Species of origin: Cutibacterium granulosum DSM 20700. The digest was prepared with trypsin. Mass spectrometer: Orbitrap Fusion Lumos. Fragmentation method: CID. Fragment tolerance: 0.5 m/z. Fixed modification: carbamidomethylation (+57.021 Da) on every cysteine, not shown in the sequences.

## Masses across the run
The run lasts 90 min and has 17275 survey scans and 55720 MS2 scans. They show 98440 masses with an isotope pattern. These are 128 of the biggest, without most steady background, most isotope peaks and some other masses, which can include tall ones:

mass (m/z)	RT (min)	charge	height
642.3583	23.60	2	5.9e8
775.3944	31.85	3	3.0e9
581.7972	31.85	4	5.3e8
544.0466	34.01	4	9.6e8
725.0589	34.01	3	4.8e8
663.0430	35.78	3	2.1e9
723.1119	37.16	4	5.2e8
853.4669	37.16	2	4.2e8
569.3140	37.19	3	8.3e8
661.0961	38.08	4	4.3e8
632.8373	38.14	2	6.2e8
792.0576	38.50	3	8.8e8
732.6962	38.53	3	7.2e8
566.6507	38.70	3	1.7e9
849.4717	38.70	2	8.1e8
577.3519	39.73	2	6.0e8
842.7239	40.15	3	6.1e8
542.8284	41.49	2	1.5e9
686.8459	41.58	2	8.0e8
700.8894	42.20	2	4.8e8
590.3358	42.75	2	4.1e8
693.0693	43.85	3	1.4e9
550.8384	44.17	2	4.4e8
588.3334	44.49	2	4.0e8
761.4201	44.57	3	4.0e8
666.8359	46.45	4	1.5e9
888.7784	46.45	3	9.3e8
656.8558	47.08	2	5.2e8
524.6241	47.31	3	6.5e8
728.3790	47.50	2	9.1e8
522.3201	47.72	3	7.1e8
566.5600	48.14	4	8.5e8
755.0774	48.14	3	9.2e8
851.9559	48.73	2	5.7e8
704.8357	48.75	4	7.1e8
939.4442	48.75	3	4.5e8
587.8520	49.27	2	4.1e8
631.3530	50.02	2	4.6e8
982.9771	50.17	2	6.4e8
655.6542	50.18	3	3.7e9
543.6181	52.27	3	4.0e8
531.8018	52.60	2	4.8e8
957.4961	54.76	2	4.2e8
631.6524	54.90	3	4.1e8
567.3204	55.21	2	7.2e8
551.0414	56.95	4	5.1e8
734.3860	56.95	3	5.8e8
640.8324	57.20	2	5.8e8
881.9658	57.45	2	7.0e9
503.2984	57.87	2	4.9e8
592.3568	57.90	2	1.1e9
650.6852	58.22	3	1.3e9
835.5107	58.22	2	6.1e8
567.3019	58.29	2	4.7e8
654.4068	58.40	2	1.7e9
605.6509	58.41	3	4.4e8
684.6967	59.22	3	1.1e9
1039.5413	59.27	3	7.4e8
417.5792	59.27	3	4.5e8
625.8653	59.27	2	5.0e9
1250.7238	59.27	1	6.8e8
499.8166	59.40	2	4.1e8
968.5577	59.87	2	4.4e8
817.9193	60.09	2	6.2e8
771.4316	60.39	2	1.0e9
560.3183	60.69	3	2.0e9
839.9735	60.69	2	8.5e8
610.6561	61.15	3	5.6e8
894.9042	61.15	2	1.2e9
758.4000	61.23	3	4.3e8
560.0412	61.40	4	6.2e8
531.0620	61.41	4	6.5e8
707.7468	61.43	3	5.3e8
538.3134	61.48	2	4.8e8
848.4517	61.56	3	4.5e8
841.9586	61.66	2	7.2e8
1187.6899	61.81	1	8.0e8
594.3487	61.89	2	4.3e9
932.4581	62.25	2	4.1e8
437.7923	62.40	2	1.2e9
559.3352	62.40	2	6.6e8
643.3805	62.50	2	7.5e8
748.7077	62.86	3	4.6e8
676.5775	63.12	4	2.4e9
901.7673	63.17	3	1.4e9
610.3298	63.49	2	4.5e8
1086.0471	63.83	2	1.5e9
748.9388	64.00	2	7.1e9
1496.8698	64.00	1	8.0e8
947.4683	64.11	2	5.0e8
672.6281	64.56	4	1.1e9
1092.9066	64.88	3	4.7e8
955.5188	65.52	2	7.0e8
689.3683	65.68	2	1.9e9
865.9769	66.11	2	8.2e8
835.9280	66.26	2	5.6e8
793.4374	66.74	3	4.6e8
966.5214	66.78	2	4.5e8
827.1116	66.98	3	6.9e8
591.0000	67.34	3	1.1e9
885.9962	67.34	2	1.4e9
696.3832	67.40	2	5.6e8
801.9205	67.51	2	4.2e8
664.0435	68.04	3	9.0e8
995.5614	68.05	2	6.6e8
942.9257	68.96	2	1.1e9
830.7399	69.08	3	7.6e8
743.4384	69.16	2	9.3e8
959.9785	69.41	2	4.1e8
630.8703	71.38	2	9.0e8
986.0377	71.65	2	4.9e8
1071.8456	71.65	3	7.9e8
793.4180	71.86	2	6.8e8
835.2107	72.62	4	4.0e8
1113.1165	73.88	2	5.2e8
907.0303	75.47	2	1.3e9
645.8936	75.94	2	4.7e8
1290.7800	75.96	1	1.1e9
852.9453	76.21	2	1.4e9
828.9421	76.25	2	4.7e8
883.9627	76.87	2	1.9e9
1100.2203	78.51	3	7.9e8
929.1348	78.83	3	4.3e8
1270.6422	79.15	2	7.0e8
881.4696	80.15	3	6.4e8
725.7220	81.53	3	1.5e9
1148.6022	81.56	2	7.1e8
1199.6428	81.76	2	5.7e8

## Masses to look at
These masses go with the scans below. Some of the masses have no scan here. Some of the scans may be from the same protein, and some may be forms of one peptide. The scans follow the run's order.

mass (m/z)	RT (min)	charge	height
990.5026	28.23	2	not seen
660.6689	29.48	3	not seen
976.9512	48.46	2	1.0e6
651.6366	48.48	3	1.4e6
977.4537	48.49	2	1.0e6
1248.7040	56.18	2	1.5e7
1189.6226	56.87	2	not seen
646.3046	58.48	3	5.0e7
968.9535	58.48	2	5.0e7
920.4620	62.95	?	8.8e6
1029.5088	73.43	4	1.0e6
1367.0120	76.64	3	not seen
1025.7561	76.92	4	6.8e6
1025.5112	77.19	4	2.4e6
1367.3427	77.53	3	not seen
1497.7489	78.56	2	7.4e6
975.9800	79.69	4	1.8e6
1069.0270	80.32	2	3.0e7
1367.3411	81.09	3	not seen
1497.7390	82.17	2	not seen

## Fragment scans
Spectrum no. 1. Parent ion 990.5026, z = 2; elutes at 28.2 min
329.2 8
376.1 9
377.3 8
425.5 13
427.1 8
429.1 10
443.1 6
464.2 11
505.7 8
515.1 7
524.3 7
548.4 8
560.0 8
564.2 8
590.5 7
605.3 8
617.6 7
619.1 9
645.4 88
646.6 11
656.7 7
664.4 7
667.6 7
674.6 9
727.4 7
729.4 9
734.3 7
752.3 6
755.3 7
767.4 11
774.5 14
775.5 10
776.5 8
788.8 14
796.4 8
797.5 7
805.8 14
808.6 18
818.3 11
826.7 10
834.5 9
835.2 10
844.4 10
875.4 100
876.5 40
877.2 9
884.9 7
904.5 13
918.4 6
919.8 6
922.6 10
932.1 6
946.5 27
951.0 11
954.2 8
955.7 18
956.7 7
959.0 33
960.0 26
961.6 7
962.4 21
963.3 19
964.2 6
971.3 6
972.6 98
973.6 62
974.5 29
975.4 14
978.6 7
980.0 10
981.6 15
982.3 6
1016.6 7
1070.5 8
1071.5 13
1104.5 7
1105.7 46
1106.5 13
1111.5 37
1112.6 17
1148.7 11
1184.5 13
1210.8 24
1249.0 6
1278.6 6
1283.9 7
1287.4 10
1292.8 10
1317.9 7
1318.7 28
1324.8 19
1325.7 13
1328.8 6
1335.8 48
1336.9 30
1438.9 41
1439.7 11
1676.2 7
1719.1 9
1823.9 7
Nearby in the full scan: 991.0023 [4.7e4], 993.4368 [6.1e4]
Peak annotations:
329.2  b(3)
425.5  b(5)-18
524.3  b(6)-18
548.4  y(5)
645.4  y(6)
656.7  b(7)
774.5  y(7)
826.7  y(17)^2
875.4  y(8)
876.5  y(8)+i
877.2  y(18)^2
978.6  a(11)
981.6  prec-18^2
1105.7  b(12)
1106.5  b(12)+i
1111.5  y(10)
1112.6  y(10)+i
1210.8  y(11)
1317.9  b(14)-18
1318.7  b(14)-17
1324.8  y(13)
1325.7  y(13)+i
1335.8  b(14)
1336.9  b(14)+i
1438.9  y(14)
1719.1  b(18)
Putative peptide: NLTGGVNGGVHVTEPTNASR
Match confidence: 99%
Protein: Glycerol kinase (glpK, A0A9X5LUC9)

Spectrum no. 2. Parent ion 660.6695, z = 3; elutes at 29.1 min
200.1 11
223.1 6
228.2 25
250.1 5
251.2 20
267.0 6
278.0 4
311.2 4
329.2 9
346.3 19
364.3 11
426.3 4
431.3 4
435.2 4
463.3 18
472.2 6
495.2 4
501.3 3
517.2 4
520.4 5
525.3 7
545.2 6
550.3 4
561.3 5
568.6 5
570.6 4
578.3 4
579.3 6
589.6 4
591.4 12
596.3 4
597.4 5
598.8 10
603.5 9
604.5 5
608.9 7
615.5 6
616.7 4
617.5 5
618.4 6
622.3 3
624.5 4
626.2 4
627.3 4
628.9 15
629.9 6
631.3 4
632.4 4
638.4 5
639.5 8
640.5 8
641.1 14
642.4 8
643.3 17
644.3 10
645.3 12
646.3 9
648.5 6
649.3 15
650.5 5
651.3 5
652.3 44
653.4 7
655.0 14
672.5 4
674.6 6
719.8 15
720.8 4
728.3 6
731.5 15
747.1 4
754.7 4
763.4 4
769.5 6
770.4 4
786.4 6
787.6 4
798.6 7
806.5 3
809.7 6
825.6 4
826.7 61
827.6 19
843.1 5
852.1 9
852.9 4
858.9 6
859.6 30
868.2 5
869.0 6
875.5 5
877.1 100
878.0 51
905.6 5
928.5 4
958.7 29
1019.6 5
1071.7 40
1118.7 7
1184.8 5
Same neutral mass as scan 1, in a different charge state. Recurring here: scan 1's b(3), y(6), y(8), y(17)^2 and y(18)^2.
Peak annotations:
200.1  a(2)
228.2  b(2)
311.2  b(3)-18
329.2  b(3)
639.5  b(7)-17
645.3  y(6)
655.0  prec-18^3
719.8  y(14)^2
769.5  y(15)^2
826.7  y(17)^2
875.5  y(8)
877.1  y(18)^2
Putative peptide: NLTGGVNGGVHVTEPTNASR
Match confidence: 99%
Protein: Glycerol kinase (glpK, A0A9X5LUC9)

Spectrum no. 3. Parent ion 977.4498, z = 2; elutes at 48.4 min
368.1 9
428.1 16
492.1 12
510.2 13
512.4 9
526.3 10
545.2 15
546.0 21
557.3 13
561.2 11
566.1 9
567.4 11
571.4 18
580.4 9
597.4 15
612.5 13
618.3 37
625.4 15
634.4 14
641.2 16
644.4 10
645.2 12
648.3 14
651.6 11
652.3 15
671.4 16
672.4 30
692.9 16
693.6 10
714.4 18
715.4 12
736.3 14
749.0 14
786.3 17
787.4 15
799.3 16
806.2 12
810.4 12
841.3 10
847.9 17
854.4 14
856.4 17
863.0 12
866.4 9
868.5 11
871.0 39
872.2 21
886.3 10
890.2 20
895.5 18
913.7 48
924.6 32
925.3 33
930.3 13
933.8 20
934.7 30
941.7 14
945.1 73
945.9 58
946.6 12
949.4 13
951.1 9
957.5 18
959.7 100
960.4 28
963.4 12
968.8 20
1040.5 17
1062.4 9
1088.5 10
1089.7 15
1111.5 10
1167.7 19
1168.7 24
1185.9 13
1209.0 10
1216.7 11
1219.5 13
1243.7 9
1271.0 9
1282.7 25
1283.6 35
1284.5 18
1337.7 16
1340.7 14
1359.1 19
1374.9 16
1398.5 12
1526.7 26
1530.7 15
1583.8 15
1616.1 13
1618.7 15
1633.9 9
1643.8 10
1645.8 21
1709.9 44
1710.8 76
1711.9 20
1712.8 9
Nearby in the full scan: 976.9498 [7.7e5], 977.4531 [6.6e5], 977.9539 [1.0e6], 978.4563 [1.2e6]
Peak annotations:
671.4  b(5)
1167.7  y(10)
1282.7  y(11)
1583.8  y(13)
1709.9  b(14)
Putative peptide: KLQWDDSM[Oxidation]CEVMGIPK isolated at M+1
Match confidence: 35%
Other candidates: KLQ[Deamidated]WDDSM[Oxidation]CEVMGIPK, 15%; KLQWDDSMCEVM[Oxidation]GIPK isolated at M+1, 5%; something unlisted, 45%
Protein: Glycerol kinase (glpK, A0A9X5LUC9), if the peptide is right

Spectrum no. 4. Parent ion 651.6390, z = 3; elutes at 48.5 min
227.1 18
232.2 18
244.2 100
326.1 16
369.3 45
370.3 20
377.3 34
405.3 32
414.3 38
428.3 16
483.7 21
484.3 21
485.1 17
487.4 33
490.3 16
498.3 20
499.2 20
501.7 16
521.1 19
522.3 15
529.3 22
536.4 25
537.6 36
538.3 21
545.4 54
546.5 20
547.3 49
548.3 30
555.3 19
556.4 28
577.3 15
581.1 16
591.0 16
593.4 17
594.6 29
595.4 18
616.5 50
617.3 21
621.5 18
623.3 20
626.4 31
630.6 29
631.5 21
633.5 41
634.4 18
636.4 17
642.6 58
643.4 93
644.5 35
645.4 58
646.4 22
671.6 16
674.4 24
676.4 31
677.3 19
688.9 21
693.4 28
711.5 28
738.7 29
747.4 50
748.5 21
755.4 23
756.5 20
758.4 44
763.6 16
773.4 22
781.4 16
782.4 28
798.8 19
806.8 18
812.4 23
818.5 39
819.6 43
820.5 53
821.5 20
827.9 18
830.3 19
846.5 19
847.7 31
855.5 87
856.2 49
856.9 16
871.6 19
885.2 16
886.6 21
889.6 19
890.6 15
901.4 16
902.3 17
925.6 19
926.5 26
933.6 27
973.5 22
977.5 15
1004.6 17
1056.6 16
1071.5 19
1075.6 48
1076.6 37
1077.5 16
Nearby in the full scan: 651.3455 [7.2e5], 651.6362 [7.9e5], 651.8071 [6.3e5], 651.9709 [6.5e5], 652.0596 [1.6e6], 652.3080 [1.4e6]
Peak annotations:
244.2  y(2)
414.3  y(4)
545.4  y(5)
546.5  y(5)+i
556.4  b(4)
591.0  b(9)^2
626.4  y(6)-18
773.4  y(7)
798.8  b(13)^2
855.5  b(14)^2
856.2  y(14)^2
933.6  y(8)
Putative peptide: KLQWDDSM[Oxidation]CEVMGIPK
Match confidence: 99%
Protein: Glycerol kinase (glpK, A0A9X5LUC9)

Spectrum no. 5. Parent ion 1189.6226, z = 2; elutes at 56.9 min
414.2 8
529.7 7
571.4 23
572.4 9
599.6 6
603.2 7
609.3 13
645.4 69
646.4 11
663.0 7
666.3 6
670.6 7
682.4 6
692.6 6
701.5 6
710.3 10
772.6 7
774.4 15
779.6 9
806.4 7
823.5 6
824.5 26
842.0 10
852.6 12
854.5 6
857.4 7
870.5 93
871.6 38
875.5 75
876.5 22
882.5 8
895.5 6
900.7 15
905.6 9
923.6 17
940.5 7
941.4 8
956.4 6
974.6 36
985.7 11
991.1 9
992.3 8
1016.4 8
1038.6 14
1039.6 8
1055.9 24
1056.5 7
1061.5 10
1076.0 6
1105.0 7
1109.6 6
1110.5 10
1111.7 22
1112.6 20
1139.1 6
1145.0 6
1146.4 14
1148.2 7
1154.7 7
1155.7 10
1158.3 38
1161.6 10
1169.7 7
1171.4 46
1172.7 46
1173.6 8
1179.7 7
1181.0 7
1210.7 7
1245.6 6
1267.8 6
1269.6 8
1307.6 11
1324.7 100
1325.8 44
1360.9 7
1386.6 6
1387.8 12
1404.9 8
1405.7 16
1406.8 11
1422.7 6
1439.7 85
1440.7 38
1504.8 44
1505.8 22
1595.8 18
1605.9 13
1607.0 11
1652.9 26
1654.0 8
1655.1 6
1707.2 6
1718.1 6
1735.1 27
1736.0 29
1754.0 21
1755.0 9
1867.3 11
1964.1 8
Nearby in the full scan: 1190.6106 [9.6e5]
Relative to scan 1, the neutral mass is about 398.24 Da heavier. Shared peaks include scan 1's y(6), y(7), y(8), y(11) and y(13).
Peak annotations:
609.3  b(5)-17
645.4  y(6)
646.4  y(6)+i
663.0  y(13)^2
710.3  b(6)-17
774.4  y(7)
823.5  b(8)-18
824.5  b(8)-17
857.4  y(8)-18
875.5  y(8)
876.5  y(8)+i
923.6  b(9)-17
940.5  b(9)
974.6  y(9)
1111.7  b(11) or y(10)
1210.7  y(11)
1324.7  y(13)
1325.8  y(13)+i
1387.8  b(14)-17
1404.9  b(14)
Putative peptide: VLWNLTGGVNGGVHVTEPTNASR
Match confidence: 90%
Protein: Glycerol kinase (glpK, A0A9X5LUC9)

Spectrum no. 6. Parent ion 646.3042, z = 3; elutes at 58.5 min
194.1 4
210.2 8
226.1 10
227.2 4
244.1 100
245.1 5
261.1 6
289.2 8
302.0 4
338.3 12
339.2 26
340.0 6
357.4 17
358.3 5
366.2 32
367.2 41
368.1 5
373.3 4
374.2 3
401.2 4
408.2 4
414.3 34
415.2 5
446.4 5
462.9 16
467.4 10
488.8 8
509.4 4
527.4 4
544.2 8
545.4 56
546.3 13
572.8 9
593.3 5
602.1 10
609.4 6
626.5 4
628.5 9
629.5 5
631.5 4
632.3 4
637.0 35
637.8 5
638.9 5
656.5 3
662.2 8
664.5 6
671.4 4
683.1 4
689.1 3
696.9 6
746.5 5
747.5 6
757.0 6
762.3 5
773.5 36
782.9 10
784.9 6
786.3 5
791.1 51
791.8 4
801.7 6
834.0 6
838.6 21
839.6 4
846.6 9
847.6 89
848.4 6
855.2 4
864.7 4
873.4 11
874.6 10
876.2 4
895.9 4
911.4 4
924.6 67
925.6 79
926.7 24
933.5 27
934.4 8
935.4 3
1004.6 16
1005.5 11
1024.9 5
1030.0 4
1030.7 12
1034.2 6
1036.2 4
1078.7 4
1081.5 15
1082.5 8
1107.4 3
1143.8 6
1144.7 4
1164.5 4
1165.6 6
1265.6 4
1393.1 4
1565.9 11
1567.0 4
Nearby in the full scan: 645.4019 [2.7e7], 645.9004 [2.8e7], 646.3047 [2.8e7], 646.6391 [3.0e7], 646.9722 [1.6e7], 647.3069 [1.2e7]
Against scan 4, this peptide measures about 16.00 Da lighter. The peaks in common include that scan's y(2), y(4), y(5), y(7) and y(8). Moved by the same mass, divided by the ion's charge: scan 4's b(13)^2 to 791.1, b(14)^2 to 847.6.
Peak annotations:
244.1  y(2)
339.2  y(3)-18
357.4  y(3)
358.3  y(3)+i
414.3  y(4)
415.2  y(4)+i
467.4  y(8)^2
545.4  y(5)
546.3  y(5)+i
626.5  y(6)-18
671.4  b(5)
696.9  b(11)^2
762.3  b(12)^2
773.5  y(7)
786.3  b(6)
791.1  b(13)^2
838.6  b(14)-18^2
847.6  b(14)^2
873.4  b(7)
933.5  y(8)
934.4  y(8)+i
1164.5  b(9)
Putative peptide: KLQWDDSMCEVMGIPK
Match confidence: 99%
Protein: Glycerol kinase (glpK, A0A9X5LUC9)

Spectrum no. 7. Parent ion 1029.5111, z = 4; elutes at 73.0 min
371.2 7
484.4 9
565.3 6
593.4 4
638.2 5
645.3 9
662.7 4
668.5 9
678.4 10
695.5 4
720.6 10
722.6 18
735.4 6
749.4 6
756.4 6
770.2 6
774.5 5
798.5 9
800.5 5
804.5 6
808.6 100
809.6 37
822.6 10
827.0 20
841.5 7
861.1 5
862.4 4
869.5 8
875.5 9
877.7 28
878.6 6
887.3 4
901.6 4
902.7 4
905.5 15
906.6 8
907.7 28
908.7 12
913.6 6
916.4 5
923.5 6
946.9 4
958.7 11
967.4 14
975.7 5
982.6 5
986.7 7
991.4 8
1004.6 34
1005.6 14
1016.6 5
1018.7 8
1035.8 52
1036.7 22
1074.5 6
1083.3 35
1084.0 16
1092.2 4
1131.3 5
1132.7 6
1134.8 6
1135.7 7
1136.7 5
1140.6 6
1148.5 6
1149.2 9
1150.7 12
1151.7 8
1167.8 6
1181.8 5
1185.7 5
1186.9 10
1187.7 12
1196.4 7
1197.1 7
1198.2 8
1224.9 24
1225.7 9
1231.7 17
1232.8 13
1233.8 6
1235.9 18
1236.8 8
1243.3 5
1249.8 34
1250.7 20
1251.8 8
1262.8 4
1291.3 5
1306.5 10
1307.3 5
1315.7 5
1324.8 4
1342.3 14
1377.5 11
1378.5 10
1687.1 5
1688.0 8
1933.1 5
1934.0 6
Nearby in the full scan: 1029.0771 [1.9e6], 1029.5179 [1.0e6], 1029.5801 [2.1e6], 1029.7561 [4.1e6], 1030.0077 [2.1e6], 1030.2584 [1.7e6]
Against scan 5, the neutral mass is about 1736.78 Da heavier. The peaks in common include scan 5's y(6), y(7) and y(8).
Peak annotations:
645.3  y(6)
720.6  y(14)^2
774.5  y(7)
798.5  y(16)^2
827.0  y(17)^2
841.5  a(9)
869.5  b(9)
875.5  y(8)
877.7  y(18)^2
991.4  y(20)^2
1016.6  b(10)
1083.3  y(30)^3
1084.0  y(21)^2
1140.6  y(22)^2
1187.7  b(12)
1249.8  y(12)-18
1250.7  y(12)-18+i
Putative peptide: AKAEAGDLLFGNM[Oxidation]DTWVLWNLTGGVN[Deamidated]GGVHVTEPTNASR
Match confidence: 80%
Other candidates: something unlisted, 20%
Protein: Glycerol kinase (glpK, A0A9X5LUC9), if the peptide is right

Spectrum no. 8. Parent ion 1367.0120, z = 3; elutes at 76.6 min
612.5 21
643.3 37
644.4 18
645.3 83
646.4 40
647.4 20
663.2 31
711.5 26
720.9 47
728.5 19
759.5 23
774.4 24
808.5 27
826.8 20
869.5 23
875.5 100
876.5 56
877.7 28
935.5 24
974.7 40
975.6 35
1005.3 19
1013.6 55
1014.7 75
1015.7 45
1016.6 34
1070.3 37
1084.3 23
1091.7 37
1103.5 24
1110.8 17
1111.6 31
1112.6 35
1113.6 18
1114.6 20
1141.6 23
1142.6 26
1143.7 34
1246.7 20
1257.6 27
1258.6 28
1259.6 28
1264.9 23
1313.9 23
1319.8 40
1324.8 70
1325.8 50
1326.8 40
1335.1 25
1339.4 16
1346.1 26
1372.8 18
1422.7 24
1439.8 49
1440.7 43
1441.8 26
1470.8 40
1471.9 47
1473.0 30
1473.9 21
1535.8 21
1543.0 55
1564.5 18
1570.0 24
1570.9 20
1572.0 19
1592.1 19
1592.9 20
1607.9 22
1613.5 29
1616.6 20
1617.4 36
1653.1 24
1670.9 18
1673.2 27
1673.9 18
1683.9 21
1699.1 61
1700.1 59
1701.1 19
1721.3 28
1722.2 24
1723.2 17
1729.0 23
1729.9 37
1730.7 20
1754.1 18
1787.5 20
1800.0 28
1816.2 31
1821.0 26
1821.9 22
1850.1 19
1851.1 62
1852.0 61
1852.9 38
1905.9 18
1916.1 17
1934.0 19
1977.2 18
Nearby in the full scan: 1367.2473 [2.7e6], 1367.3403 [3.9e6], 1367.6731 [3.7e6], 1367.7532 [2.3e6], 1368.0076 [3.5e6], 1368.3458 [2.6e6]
Compared with scan 5, this peptide measures about 1720.78 Da heavier. Recurring here: scan 5's y(6), y(7), y(8), y(9), y(13) and y(13)^2.
Peak annotations:
643.3  b(7)
644.4  b(7)+i
645.3  y(6)
646.4  y(6)+i
663.2  y(13)^2
728.5  a(8)
774.4  y(7)
869.5  b(9)
875.5  y(8)
876.5  y(8)+i
974.7  y(9)
1084.3  y(21)^2
1111.6  y(10)
1324.8  y(13)
1325.8  y(13)+i
1422.7  y(14)-17
1439.8  y(14)
1440.7  y(14)+i
1653.1  y(17)
1729.0  y(32)^2
1754.1  y(18)
1916.1  b(18)-17
Putative peptide: AKAEAGDLLFGNMDTWVLWNLTGGVN[Deamidated]GGVHVTEPTNASR
Match confidence: 70%
Other candidates: something unlisted, 30%
Protein: Glycerol kinase (glpK, A0A9X5LUC9), if the peptide is right

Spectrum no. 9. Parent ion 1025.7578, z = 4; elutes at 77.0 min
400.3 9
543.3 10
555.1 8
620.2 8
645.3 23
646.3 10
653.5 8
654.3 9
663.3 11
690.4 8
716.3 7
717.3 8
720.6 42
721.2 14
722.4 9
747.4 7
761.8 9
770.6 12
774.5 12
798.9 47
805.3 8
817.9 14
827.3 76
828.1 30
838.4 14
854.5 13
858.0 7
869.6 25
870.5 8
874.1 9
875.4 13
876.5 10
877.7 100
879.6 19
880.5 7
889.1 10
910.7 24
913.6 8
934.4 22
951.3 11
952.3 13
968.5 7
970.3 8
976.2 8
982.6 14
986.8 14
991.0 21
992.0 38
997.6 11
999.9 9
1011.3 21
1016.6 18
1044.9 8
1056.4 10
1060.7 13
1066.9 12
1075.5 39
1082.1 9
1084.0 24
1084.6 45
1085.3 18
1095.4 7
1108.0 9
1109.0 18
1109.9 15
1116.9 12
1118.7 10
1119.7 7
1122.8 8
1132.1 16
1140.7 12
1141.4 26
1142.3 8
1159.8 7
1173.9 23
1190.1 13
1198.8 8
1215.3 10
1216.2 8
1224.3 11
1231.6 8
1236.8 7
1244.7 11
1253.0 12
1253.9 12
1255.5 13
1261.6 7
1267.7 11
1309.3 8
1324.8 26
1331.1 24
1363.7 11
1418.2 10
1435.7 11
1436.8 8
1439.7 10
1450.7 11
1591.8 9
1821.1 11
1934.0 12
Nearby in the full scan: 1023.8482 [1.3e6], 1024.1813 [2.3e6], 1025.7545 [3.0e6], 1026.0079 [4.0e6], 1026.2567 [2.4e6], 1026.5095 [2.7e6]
Peak annotations:
400.3  b(4)
645.3  y(6)
646.3  y(6)+i
720.6  y(14)^2
774.5  y(7)
827.3  y(17)^2
869.6  b(9)
870.5  b(9)+i
875.4  y(8)
877.7  y(18)^2
910.7  b(17)^2
934.4  y(19)^2
991.0  y(20)^2
1016.6  b(10)
1140.7  y(22)^2
1159.8  a(12)
1173.9  b(21)^2
1190.1  y(23)^2
1215.3  b(22)-18^2
1224.3  b(22)^2
1253.0  b(23)^2
1267.7  y(12)
1309.3  b(38)^3
1324.8  y(13)
1331.1  b(25)^2
1439.7  y(14)
Putative peptide: AKAEAGDLLFGNMDTWVLWNLTGGVN[Deamidated]GGVHVTEPTNASR isolated at M+1
Match confidence: 60%
Other candidates: AKAEAGDLLFGN[Deamidated]MDTWVLWNLTGGVN[Deamidated]GGVHVTEPTNASR, 25%; something unlisted, 15%
Protein: Glycerol kinase (glpK, A0A9X5LUC9)

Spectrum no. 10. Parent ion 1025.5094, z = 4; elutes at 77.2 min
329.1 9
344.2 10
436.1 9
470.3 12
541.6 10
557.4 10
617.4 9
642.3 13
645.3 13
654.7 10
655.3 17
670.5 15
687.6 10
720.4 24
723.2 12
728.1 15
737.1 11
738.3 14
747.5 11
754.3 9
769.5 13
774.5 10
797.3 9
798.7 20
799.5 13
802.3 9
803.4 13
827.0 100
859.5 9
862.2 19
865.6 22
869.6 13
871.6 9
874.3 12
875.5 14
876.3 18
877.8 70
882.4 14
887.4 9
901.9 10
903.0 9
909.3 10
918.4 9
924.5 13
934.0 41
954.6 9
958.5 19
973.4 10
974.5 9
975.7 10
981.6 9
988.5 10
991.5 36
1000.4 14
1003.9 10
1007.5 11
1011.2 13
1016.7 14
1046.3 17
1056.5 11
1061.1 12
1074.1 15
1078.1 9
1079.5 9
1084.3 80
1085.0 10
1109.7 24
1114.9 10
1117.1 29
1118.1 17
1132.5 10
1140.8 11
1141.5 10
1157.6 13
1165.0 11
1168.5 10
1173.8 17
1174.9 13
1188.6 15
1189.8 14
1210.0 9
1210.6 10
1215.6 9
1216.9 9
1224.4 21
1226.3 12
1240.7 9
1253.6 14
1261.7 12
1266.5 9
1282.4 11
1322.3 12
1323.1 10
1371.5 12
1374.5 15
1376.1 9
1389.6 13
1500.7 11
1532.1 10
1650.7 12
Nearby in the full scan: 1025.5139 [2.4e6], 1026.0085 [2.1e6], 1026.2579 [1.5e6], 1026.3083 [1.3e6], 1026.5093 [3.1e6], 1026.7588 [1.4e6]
Compared with scan 5, this peptide measures about 1720.78 Da heavier. Recurring here: that scan's y(6), y(7), y(8) and y(11).
Peak annotations:
645.3  y(6)
738.3  b(8)-18
774.5  y(7)
827.0  y(17)^2
869.6  b(9)
875.5  y(8)
877.8  y(18)^2
934.0  y(19)^2
991.5  y(20)^2
1016.7  b(10)
1056.5  b(11)-17
1084.3  y(21)^2
1117.1  b(20)^2
1140.8  y(22)^2
1173.8  b(21)^2
1210.6  y(11)
1224.4  b(22)^2
Putative peptide: AKAEAGDLLFGNMDTWVLWNLTGGVN[Deamidated]GGVHVTEPTNASR
Match confidence: 85%
Other candidates: something unlisted, 15%
Protein: Glycerol kinase (glpK, A0A9X5LUC9)

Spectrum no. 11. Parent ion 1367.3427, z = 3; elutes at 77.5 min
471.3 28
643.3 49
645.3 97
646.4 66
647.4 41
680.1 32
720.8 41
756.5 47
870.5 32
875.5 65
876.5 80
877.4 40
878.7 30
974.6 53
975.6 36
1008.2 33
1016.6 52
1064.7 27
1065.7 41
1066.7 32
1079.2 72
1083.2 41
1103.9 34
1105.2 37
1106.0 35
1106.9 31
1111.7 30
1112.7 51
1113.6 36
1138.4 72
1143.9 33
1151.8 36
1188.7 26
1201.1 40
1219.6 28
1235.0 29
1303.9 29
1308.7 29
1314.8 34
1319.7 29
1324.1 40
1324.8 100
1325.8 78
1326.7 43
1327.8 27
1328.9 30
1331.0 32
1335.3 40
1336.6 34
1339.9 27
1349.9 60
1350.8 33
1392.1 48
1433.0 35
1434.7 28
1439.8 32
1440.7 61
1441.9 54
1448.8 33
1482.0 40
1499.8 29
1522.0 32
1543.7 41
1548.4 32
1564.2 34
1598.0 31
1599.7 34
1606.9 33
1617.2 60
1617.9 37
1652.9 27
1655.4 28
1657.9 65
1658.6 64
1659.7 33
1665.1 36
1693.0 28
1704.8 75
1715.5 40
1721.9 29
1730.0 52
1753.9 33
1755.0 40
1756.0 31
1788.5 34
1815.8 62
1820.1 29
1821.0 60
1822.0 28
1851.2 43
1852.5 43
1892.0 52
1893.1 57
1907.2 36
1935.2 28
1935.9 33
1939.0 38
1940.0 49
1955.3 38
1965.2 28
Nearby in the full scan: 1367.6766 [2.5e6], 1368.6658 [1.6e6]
Compared with scan 10, this peptide measures about 1.00 Da heavier. The peaks in common include that scan's b(10), y(6) and y(8).
Peak annotations:
471.3  b(5)
643.3  b(7)
645.3  y(6)
756.5  b(8)
875.5  y(8)
974.6  y(9)
975.6  y(9)+i
1016.6  b(10)
1111.7  y(10)
1188.7  b(12)
1319.7  b(13)
1324.8  y(13)
1325.8  y(13)+i
1434.7  b(14)
1439.8  y(14)
1652.9  y(17)
1721.9  b(16)
1753.9  y(18)
1755.0  y(18)+i
1815.8  y(34)^2
1821.0  b(17)
1822.0  b(17)+i
1851.2  y(35)^2
Putative peptide: AKAEAGDLLFGN[Deamidated]MDTWVLWNLTGGVN[Deamidated]GGVHVTEPTNASR
Match confidence: 55%
Other candidates: AKAEAGDLLFGNMDTWVLWNLTGGVN[Deamidated]GGVHVTEPTNASR isolated at M+1, 20%; something unlisted, 25%
Protein: Glycerol kinase (glpK, A0A9X5LUC9), if the peptide is right

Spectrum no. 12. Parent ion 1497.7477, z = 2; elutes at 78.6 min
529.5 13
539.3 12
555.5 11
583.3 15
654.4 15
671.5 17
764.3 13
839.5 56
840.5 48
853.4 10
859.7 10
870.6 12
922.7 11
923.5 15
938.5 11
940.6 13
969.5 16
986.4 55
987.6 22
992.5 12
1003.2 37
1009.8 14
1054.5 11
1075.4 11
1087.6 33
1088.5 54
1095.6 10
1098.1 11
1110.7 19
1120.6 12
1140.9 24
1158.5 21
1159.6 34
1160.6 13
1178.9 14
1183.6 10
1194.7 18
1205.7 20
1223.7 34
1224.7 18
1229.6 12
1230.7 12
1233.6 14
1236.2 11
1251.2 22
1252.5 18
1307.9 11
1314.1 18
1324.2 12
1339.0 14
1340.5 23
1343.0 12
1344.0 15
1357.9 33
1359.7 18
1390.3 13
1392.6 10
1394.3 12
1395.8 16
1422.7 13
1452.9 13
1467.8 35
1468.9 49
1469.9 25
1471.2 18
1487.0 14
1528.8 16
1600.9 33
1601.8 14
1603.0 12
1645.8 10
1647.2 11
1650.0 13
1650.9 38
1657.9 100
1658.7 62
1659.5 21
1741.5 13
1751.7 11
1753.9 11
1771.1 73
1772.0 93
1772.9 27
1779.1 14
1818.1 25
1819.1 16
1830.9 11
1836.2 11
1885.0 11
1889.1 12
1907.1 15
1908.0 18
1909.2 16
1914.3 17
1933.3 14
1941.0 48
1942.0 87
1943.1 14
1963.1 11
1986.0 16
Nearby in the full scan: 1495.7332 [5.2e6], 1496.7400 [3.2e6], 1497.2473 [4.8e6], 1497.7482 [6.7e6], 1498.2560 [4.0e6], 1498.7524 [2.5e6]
Peak annotations:
583.3  y(4)
654.4  y(5)
671.5  b(6)
969.5  y(8)-18
1088.5  y(9)
1110.7  b(11)
1159.6  y(10)
1160.6  y(10)+i
1205.7  b(12)-18
1223.7  b(12)
1224.7  b(12)+i
1658.7  y(15)
1659.5  y(15)+i
1772.0  y(16)
1772.9  y(16)+i
1818.1  b(18)-18
1819.1  b(18)-18+i
1836.2  b(18)
1885.0  y(17)
1889.1  b(19)-18
1907.1  b(19)
1908.0  b(19)+i
1942.0  y(18)
1943.1  y(18)+i
Putative peptide: ESLLIDTPIAGILGDQQAATFGQ[Deamidated]ACFEK
Match confidence: 35%
Other candidates: ESLLIDTPIAGILGDQ[Deamidated]QAATFGQACFEK, 30%; ESLLIDTPIAGILGDQQAATFGQACFEK isolated at M+1, 20%; ESLLIDTPIAGILGDQQ[Deamidated]AATFGQACFEK, 5%
Protein: Glycerol kinase (glpK, A0A9X5LUC9)

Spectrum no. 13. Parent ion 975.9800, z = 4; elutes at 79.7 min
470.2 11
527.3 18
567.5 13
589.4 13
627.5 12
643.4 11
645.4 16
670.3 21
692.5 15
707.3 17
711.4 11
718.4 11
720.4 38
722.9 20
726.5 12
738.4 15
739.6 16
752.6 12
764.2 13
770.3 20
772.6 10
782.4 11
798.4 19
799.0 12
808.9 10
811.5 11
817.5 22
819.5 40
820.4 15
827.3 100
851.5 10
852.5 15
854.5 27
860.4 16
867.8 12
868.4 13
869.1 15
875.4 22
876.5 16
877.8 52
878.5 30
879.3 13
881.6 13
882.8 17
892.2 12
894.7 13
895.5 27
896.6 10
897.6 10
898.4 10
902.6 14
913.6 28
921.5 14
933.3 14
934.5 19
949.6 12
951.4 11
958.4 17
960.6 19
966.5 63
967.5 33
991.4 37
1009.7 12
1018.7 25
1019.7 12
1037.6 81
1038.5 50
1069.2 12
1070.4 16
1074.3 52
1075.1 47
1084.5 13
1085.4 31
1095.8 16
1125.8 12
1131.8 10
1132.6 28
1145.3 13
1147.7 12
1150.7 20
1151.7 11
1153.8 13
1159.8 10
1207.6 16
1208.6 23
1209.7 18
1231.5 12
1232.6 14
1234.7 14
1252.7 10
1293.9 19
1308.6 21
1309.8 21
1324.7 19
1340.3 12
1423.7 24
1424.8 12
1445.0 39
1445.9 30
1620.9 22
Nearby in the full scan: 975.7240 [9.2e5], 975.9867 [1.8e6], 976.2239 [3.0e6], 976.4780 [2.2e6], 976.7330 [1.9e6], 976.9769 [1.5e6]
Peak annotations:
645.4  y(6)
670.3  b(7)
720.4  y(14)^2
817.5  b(8)
827.3  y(17)^2
875.4  y(8)
877.8  y(18)^2
991.4  y(20)^2
1074.3  b(19)^2
1231.5  b(23)^2
1234.7  b(12)
1324.7  y(13)
1620.9  b(15)
Putative peptide: AEAGDLLFGNMDTWVLWNLTGGVN[Deamidated]GGVHVTEPTNASR isolated at M+1
Match confidence: 45%
Other candidates: something unlisted, 55%
Protein: Glycerol kinase (glpK, A0A9X5LUC9), if the peptide is right

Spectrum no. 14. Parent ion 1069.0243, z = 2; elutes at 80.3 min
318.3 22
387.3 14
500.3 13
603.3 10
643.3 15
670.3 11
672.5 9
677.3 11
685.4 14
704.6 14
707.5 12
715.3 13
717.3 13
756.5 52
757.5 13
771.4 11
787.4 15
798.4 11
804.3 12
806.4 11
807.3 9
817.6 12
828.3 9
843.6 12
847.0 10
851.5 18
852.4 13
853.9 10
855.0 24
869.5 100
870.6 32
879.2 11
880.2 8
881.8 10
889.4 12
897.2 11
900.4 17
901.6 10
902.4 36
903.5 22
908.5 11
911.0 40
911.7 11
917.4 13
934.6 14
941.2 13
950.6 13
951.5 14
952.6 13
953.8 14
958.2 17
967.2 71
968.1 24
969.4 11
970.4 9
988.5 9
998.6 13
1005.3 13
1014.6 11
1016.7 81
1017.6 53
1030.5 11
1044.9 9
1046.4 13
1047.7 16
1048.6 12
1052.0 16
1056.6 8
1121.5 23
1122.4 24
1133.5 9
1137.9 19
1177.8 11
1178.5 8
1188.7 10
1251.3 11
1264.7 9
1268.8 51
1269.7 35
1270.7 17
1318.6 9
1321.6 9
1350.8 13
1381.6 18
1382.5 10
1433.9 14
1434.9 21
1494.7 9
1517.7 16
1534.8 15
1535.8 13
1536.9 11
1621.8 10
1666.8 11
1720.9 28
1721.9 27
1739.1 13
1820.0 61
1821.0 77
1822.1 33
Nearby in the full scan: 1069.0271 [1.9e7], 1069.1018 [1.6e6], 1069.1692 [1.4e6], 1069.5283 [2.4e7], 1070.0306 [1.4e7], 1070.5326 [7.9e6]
Peak annotations:
318.3  y(2)
500.3  a(6)
603.3  y(4)
643.3  b(7)
704.6  y(5)
756.5  b(8)
757.5  b(8)+i
851.5  b(9)-18
869.5  b(9)
870.6  b(9)+i
950.6  y(7)
967.2  b(18)^2
998.6  b(10)-18
1016.7  b(10)
1017.6  b(10)+i
1056.6  b(11)-17
1121.5  y(9)
1268.8  y(10)
1269.7  y(10)+i
1318.6  b(13)
1381.6  y(11)
1382.5  y(11)+i
1433.9  b(14)
1494.7  y(12)
1517.7  b(15)-17
1534.8  b(15)
1535.8  b(15)+i
1666.8  y(14)
1720.9  b(16)
1721.9  b(16)+i
1820.0  b(17)
1821.0  b(17)+i
Putative peptide: AKAEAGDLLFGNMDTWVLW
Match confidence: 99%
Protein: Glycerol kinase (glpK, A0A9X5LUC9)

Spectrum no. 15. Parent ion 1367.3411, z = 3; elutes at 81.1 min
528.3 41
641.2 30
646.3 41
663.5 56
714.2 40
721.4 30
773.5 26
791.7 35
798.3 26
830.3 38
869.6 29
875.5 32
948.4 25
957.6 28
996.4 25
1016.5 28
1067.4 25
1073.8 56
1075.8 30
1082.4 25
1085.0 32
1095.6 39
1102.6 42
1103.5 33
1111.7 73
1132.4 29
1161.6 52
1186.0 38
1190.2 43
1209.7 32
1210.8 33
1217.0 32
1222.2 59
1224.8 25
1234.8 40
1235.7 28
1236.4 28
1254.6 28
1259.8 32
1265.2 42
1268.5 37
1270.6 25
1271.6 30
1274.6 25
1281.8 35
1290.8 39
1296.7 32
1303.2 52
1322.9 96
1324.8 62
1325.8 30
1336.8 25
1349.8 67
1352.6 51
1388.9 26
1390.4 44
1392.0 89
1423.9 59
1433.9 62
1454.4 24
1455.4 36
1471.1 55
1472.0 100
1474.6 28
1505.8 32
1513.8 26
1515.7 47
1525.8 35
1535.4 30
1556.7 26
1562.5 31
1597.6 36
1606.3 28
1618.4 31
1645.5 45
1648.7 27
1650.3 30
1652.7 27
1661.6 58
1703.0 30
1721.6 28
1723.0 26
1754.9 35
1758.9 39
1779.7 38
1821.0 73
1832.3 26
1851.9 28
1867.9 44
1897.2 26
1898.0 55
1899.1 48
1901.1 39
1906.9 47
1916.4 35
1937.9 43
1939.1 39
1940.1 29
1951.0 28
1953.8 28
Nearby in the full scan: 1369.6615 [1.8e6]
Peak annotations:
528.3  b(6)
869.6  b(9)
875.5  y(8)
957.6  y(9)-17
1016.5  b(10)
1073.8  b(11)
1111.7  y(10)
1190.2  y(23)^2
1210.8  y(11)
1324.8  y(13)
1325.8  y(13)+i
1433.9  b(14)
1513.8  y(28)^2
1652.7  y(17)
Putative peptide: AKAEAGDLLFGNMDTWVLWNLTGGVN[Deamidated]GGVHVTEPTNASR isolated at M+1
Match confidence: 60%
Other candidates: AKAEAGDLLFGN[Deamidated]MDTWVLWNLTGGVN[Deamidated]GGVHVTEPTNASR, 10%; something unlisted, 30%
Protein: Glycerol kinase (glpK, A0A9X5LUC9), if the peptide is right

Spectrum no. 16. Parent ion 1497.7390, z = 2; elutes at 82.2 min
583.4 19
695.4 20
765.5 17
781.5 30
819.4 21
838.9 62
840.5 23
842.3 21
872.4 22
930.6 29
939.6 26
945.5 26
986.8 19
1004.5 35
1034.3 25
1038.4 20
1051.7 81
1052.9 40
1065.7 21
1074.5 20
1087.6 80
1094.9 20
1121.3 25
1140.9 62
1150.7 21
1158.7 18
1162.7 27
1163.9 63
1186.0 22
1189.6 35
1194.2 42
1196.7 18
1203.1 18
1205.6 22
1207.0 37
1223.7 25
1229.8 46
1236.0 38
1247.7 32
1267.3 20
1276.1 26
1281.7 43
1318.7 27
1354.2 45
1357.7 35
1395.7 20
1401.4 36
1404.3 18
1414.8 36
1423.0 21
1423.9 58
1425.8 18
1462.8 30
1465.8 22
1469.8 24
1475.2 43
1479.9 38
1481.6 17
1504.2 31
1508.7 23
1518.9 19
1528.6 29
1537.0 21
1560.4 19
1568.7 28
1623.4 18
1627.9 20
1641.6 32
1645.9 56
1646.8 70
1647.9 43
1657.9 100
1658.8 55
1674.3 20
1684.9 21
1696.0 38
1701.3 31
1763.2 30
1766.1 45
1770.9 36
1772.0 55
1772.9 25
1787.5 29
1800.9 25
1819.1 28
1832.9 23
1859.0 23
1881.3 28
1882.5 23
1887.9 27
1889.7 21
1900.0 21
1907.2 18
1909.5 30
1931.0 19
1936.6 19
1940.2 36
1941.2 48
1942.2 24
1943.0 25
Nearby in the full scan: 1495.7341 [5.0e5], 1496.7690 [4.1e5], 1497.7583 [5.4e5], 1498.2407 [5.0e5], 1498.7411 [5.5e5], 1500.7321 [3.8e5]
Peak annotations:
583.4  y(4)
765.5  y(6)-17
986.8  y(8)
1087.6  y(9)
1158.7  y(10)
1162.7  y(22)^2
1223.7  b(12)
1229.8  y(11)
1357.7  y(12)
1469.8  y(13)-17
1766.1  b(17)
1772.0  y(16)
1772.9  y(16)+i
1819.1  b(18)-18
Putative peptide: ESLLIDTPIAGILGDQ[Deamidated]QAATFGQACFEK
Match confidence: 55%
Other candidates: ESLLIDTPIAGILGDQQAATFGQACFEK isolated at M+1, 25%; ESLLIDTPIAGILGDQQ[Deamidated]AATFGQACFEK, 10%
Protein: Glycerol kinase (glpK, A0A9X5LUC9)

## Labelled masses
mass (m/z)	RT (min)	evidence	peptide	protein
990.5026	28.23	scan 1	NLTGGVNGGVHVTEPTNASR	glpK
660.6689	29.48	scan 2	NLTGGVNGGVHVTEPTNASR	glpK
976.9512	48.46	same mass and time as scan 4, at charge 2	KLQWDDSM[Oxidation]CEVMGIPK	glpK
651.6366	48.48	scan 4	KLQWDDSM[Oxidation]CEVMGIPK	glpK
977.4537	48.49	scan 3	KLQWDDSM[Oxidation]CEVMGIPK isolated at M+1 (only a guess)	glpK, if the peptide is right
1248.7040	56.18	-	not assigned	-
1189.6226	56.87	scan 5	VLWNLTGGVNGGVHVTEPTNASR	glpK
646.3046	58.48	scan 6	KLQWDDSMCEVMGIPK	glpK
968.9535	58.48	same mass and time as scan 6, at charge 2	KLQWDDSMCEVMGIPK	glpK
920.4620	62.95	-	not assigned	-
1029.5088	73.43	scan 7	AKAEAGDLLFGNM[Oxidation]DTWVLWNLTGGVN[Deamidated]GGVHVTEPTNASR (uncertain)	glpK, if the peptide is right
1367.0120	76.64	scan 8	AKAEAGDLLFGNMDTWVLWNLTGGVN[Deamidated]GGVHVTEPTNASR (uncertain)	glpK, if the peptide is right
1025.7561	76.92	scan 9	AKAEAGDLLFGNMDTWVLWNLTGGVN[Deamidated]GGVHVTEPTNASR isolated at M+1 (uncertain)	glpK
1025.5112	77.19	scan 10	AKAEAGDLLFGNMDTWVLWNLTGGVN[Deamidated]GGVHVTEPTNASR	glpK
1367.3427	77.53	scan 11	AKAEAGDLLFGN[Deamidated]MDTWVLWNLTGGVN[Deamidated]GGVHVTEPTNASR (uncertain)	glpK, if the peptide is right
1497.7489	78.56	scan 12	ESLLIDTPIAGILGDQQAATFGQ[Deamidated]ACFEK (modification uncertain)	glpK
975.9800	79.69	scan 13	AEAGDLLFGNMDTWVLWNLTGGVN[Deamidated]GGVHVTEPTNASR isolated at M+1 (only a guess)	glpK, if the peptide is right
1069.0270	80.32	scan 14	AKAEAGDLLFGNMDTWVLW	glpK
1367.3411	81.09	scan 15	AKAEAGDLLFGNMDTWVLWNLTGGVN[Deamidated]GGVHVTEPTNASR isolated at M+1 (uncertain)	glpK, if the peptide is right
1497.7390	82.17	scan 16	ESLLIDTPIAGILGDQ[Deamidated]QAATFGQACFEK (modification uncertain)	glpK

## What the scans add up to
- Scans 1, 2, 4, 5, 6, 9, 10, 12, 14 and 16: 6 peptides of Glycerol kinase (glpK, A0A9X5LUC9). These scans cover residues 154-192, 200-215 and 234-261 of its 507 residues. Scans 3, 7, 8, 11, 13 and 15 may belong here too.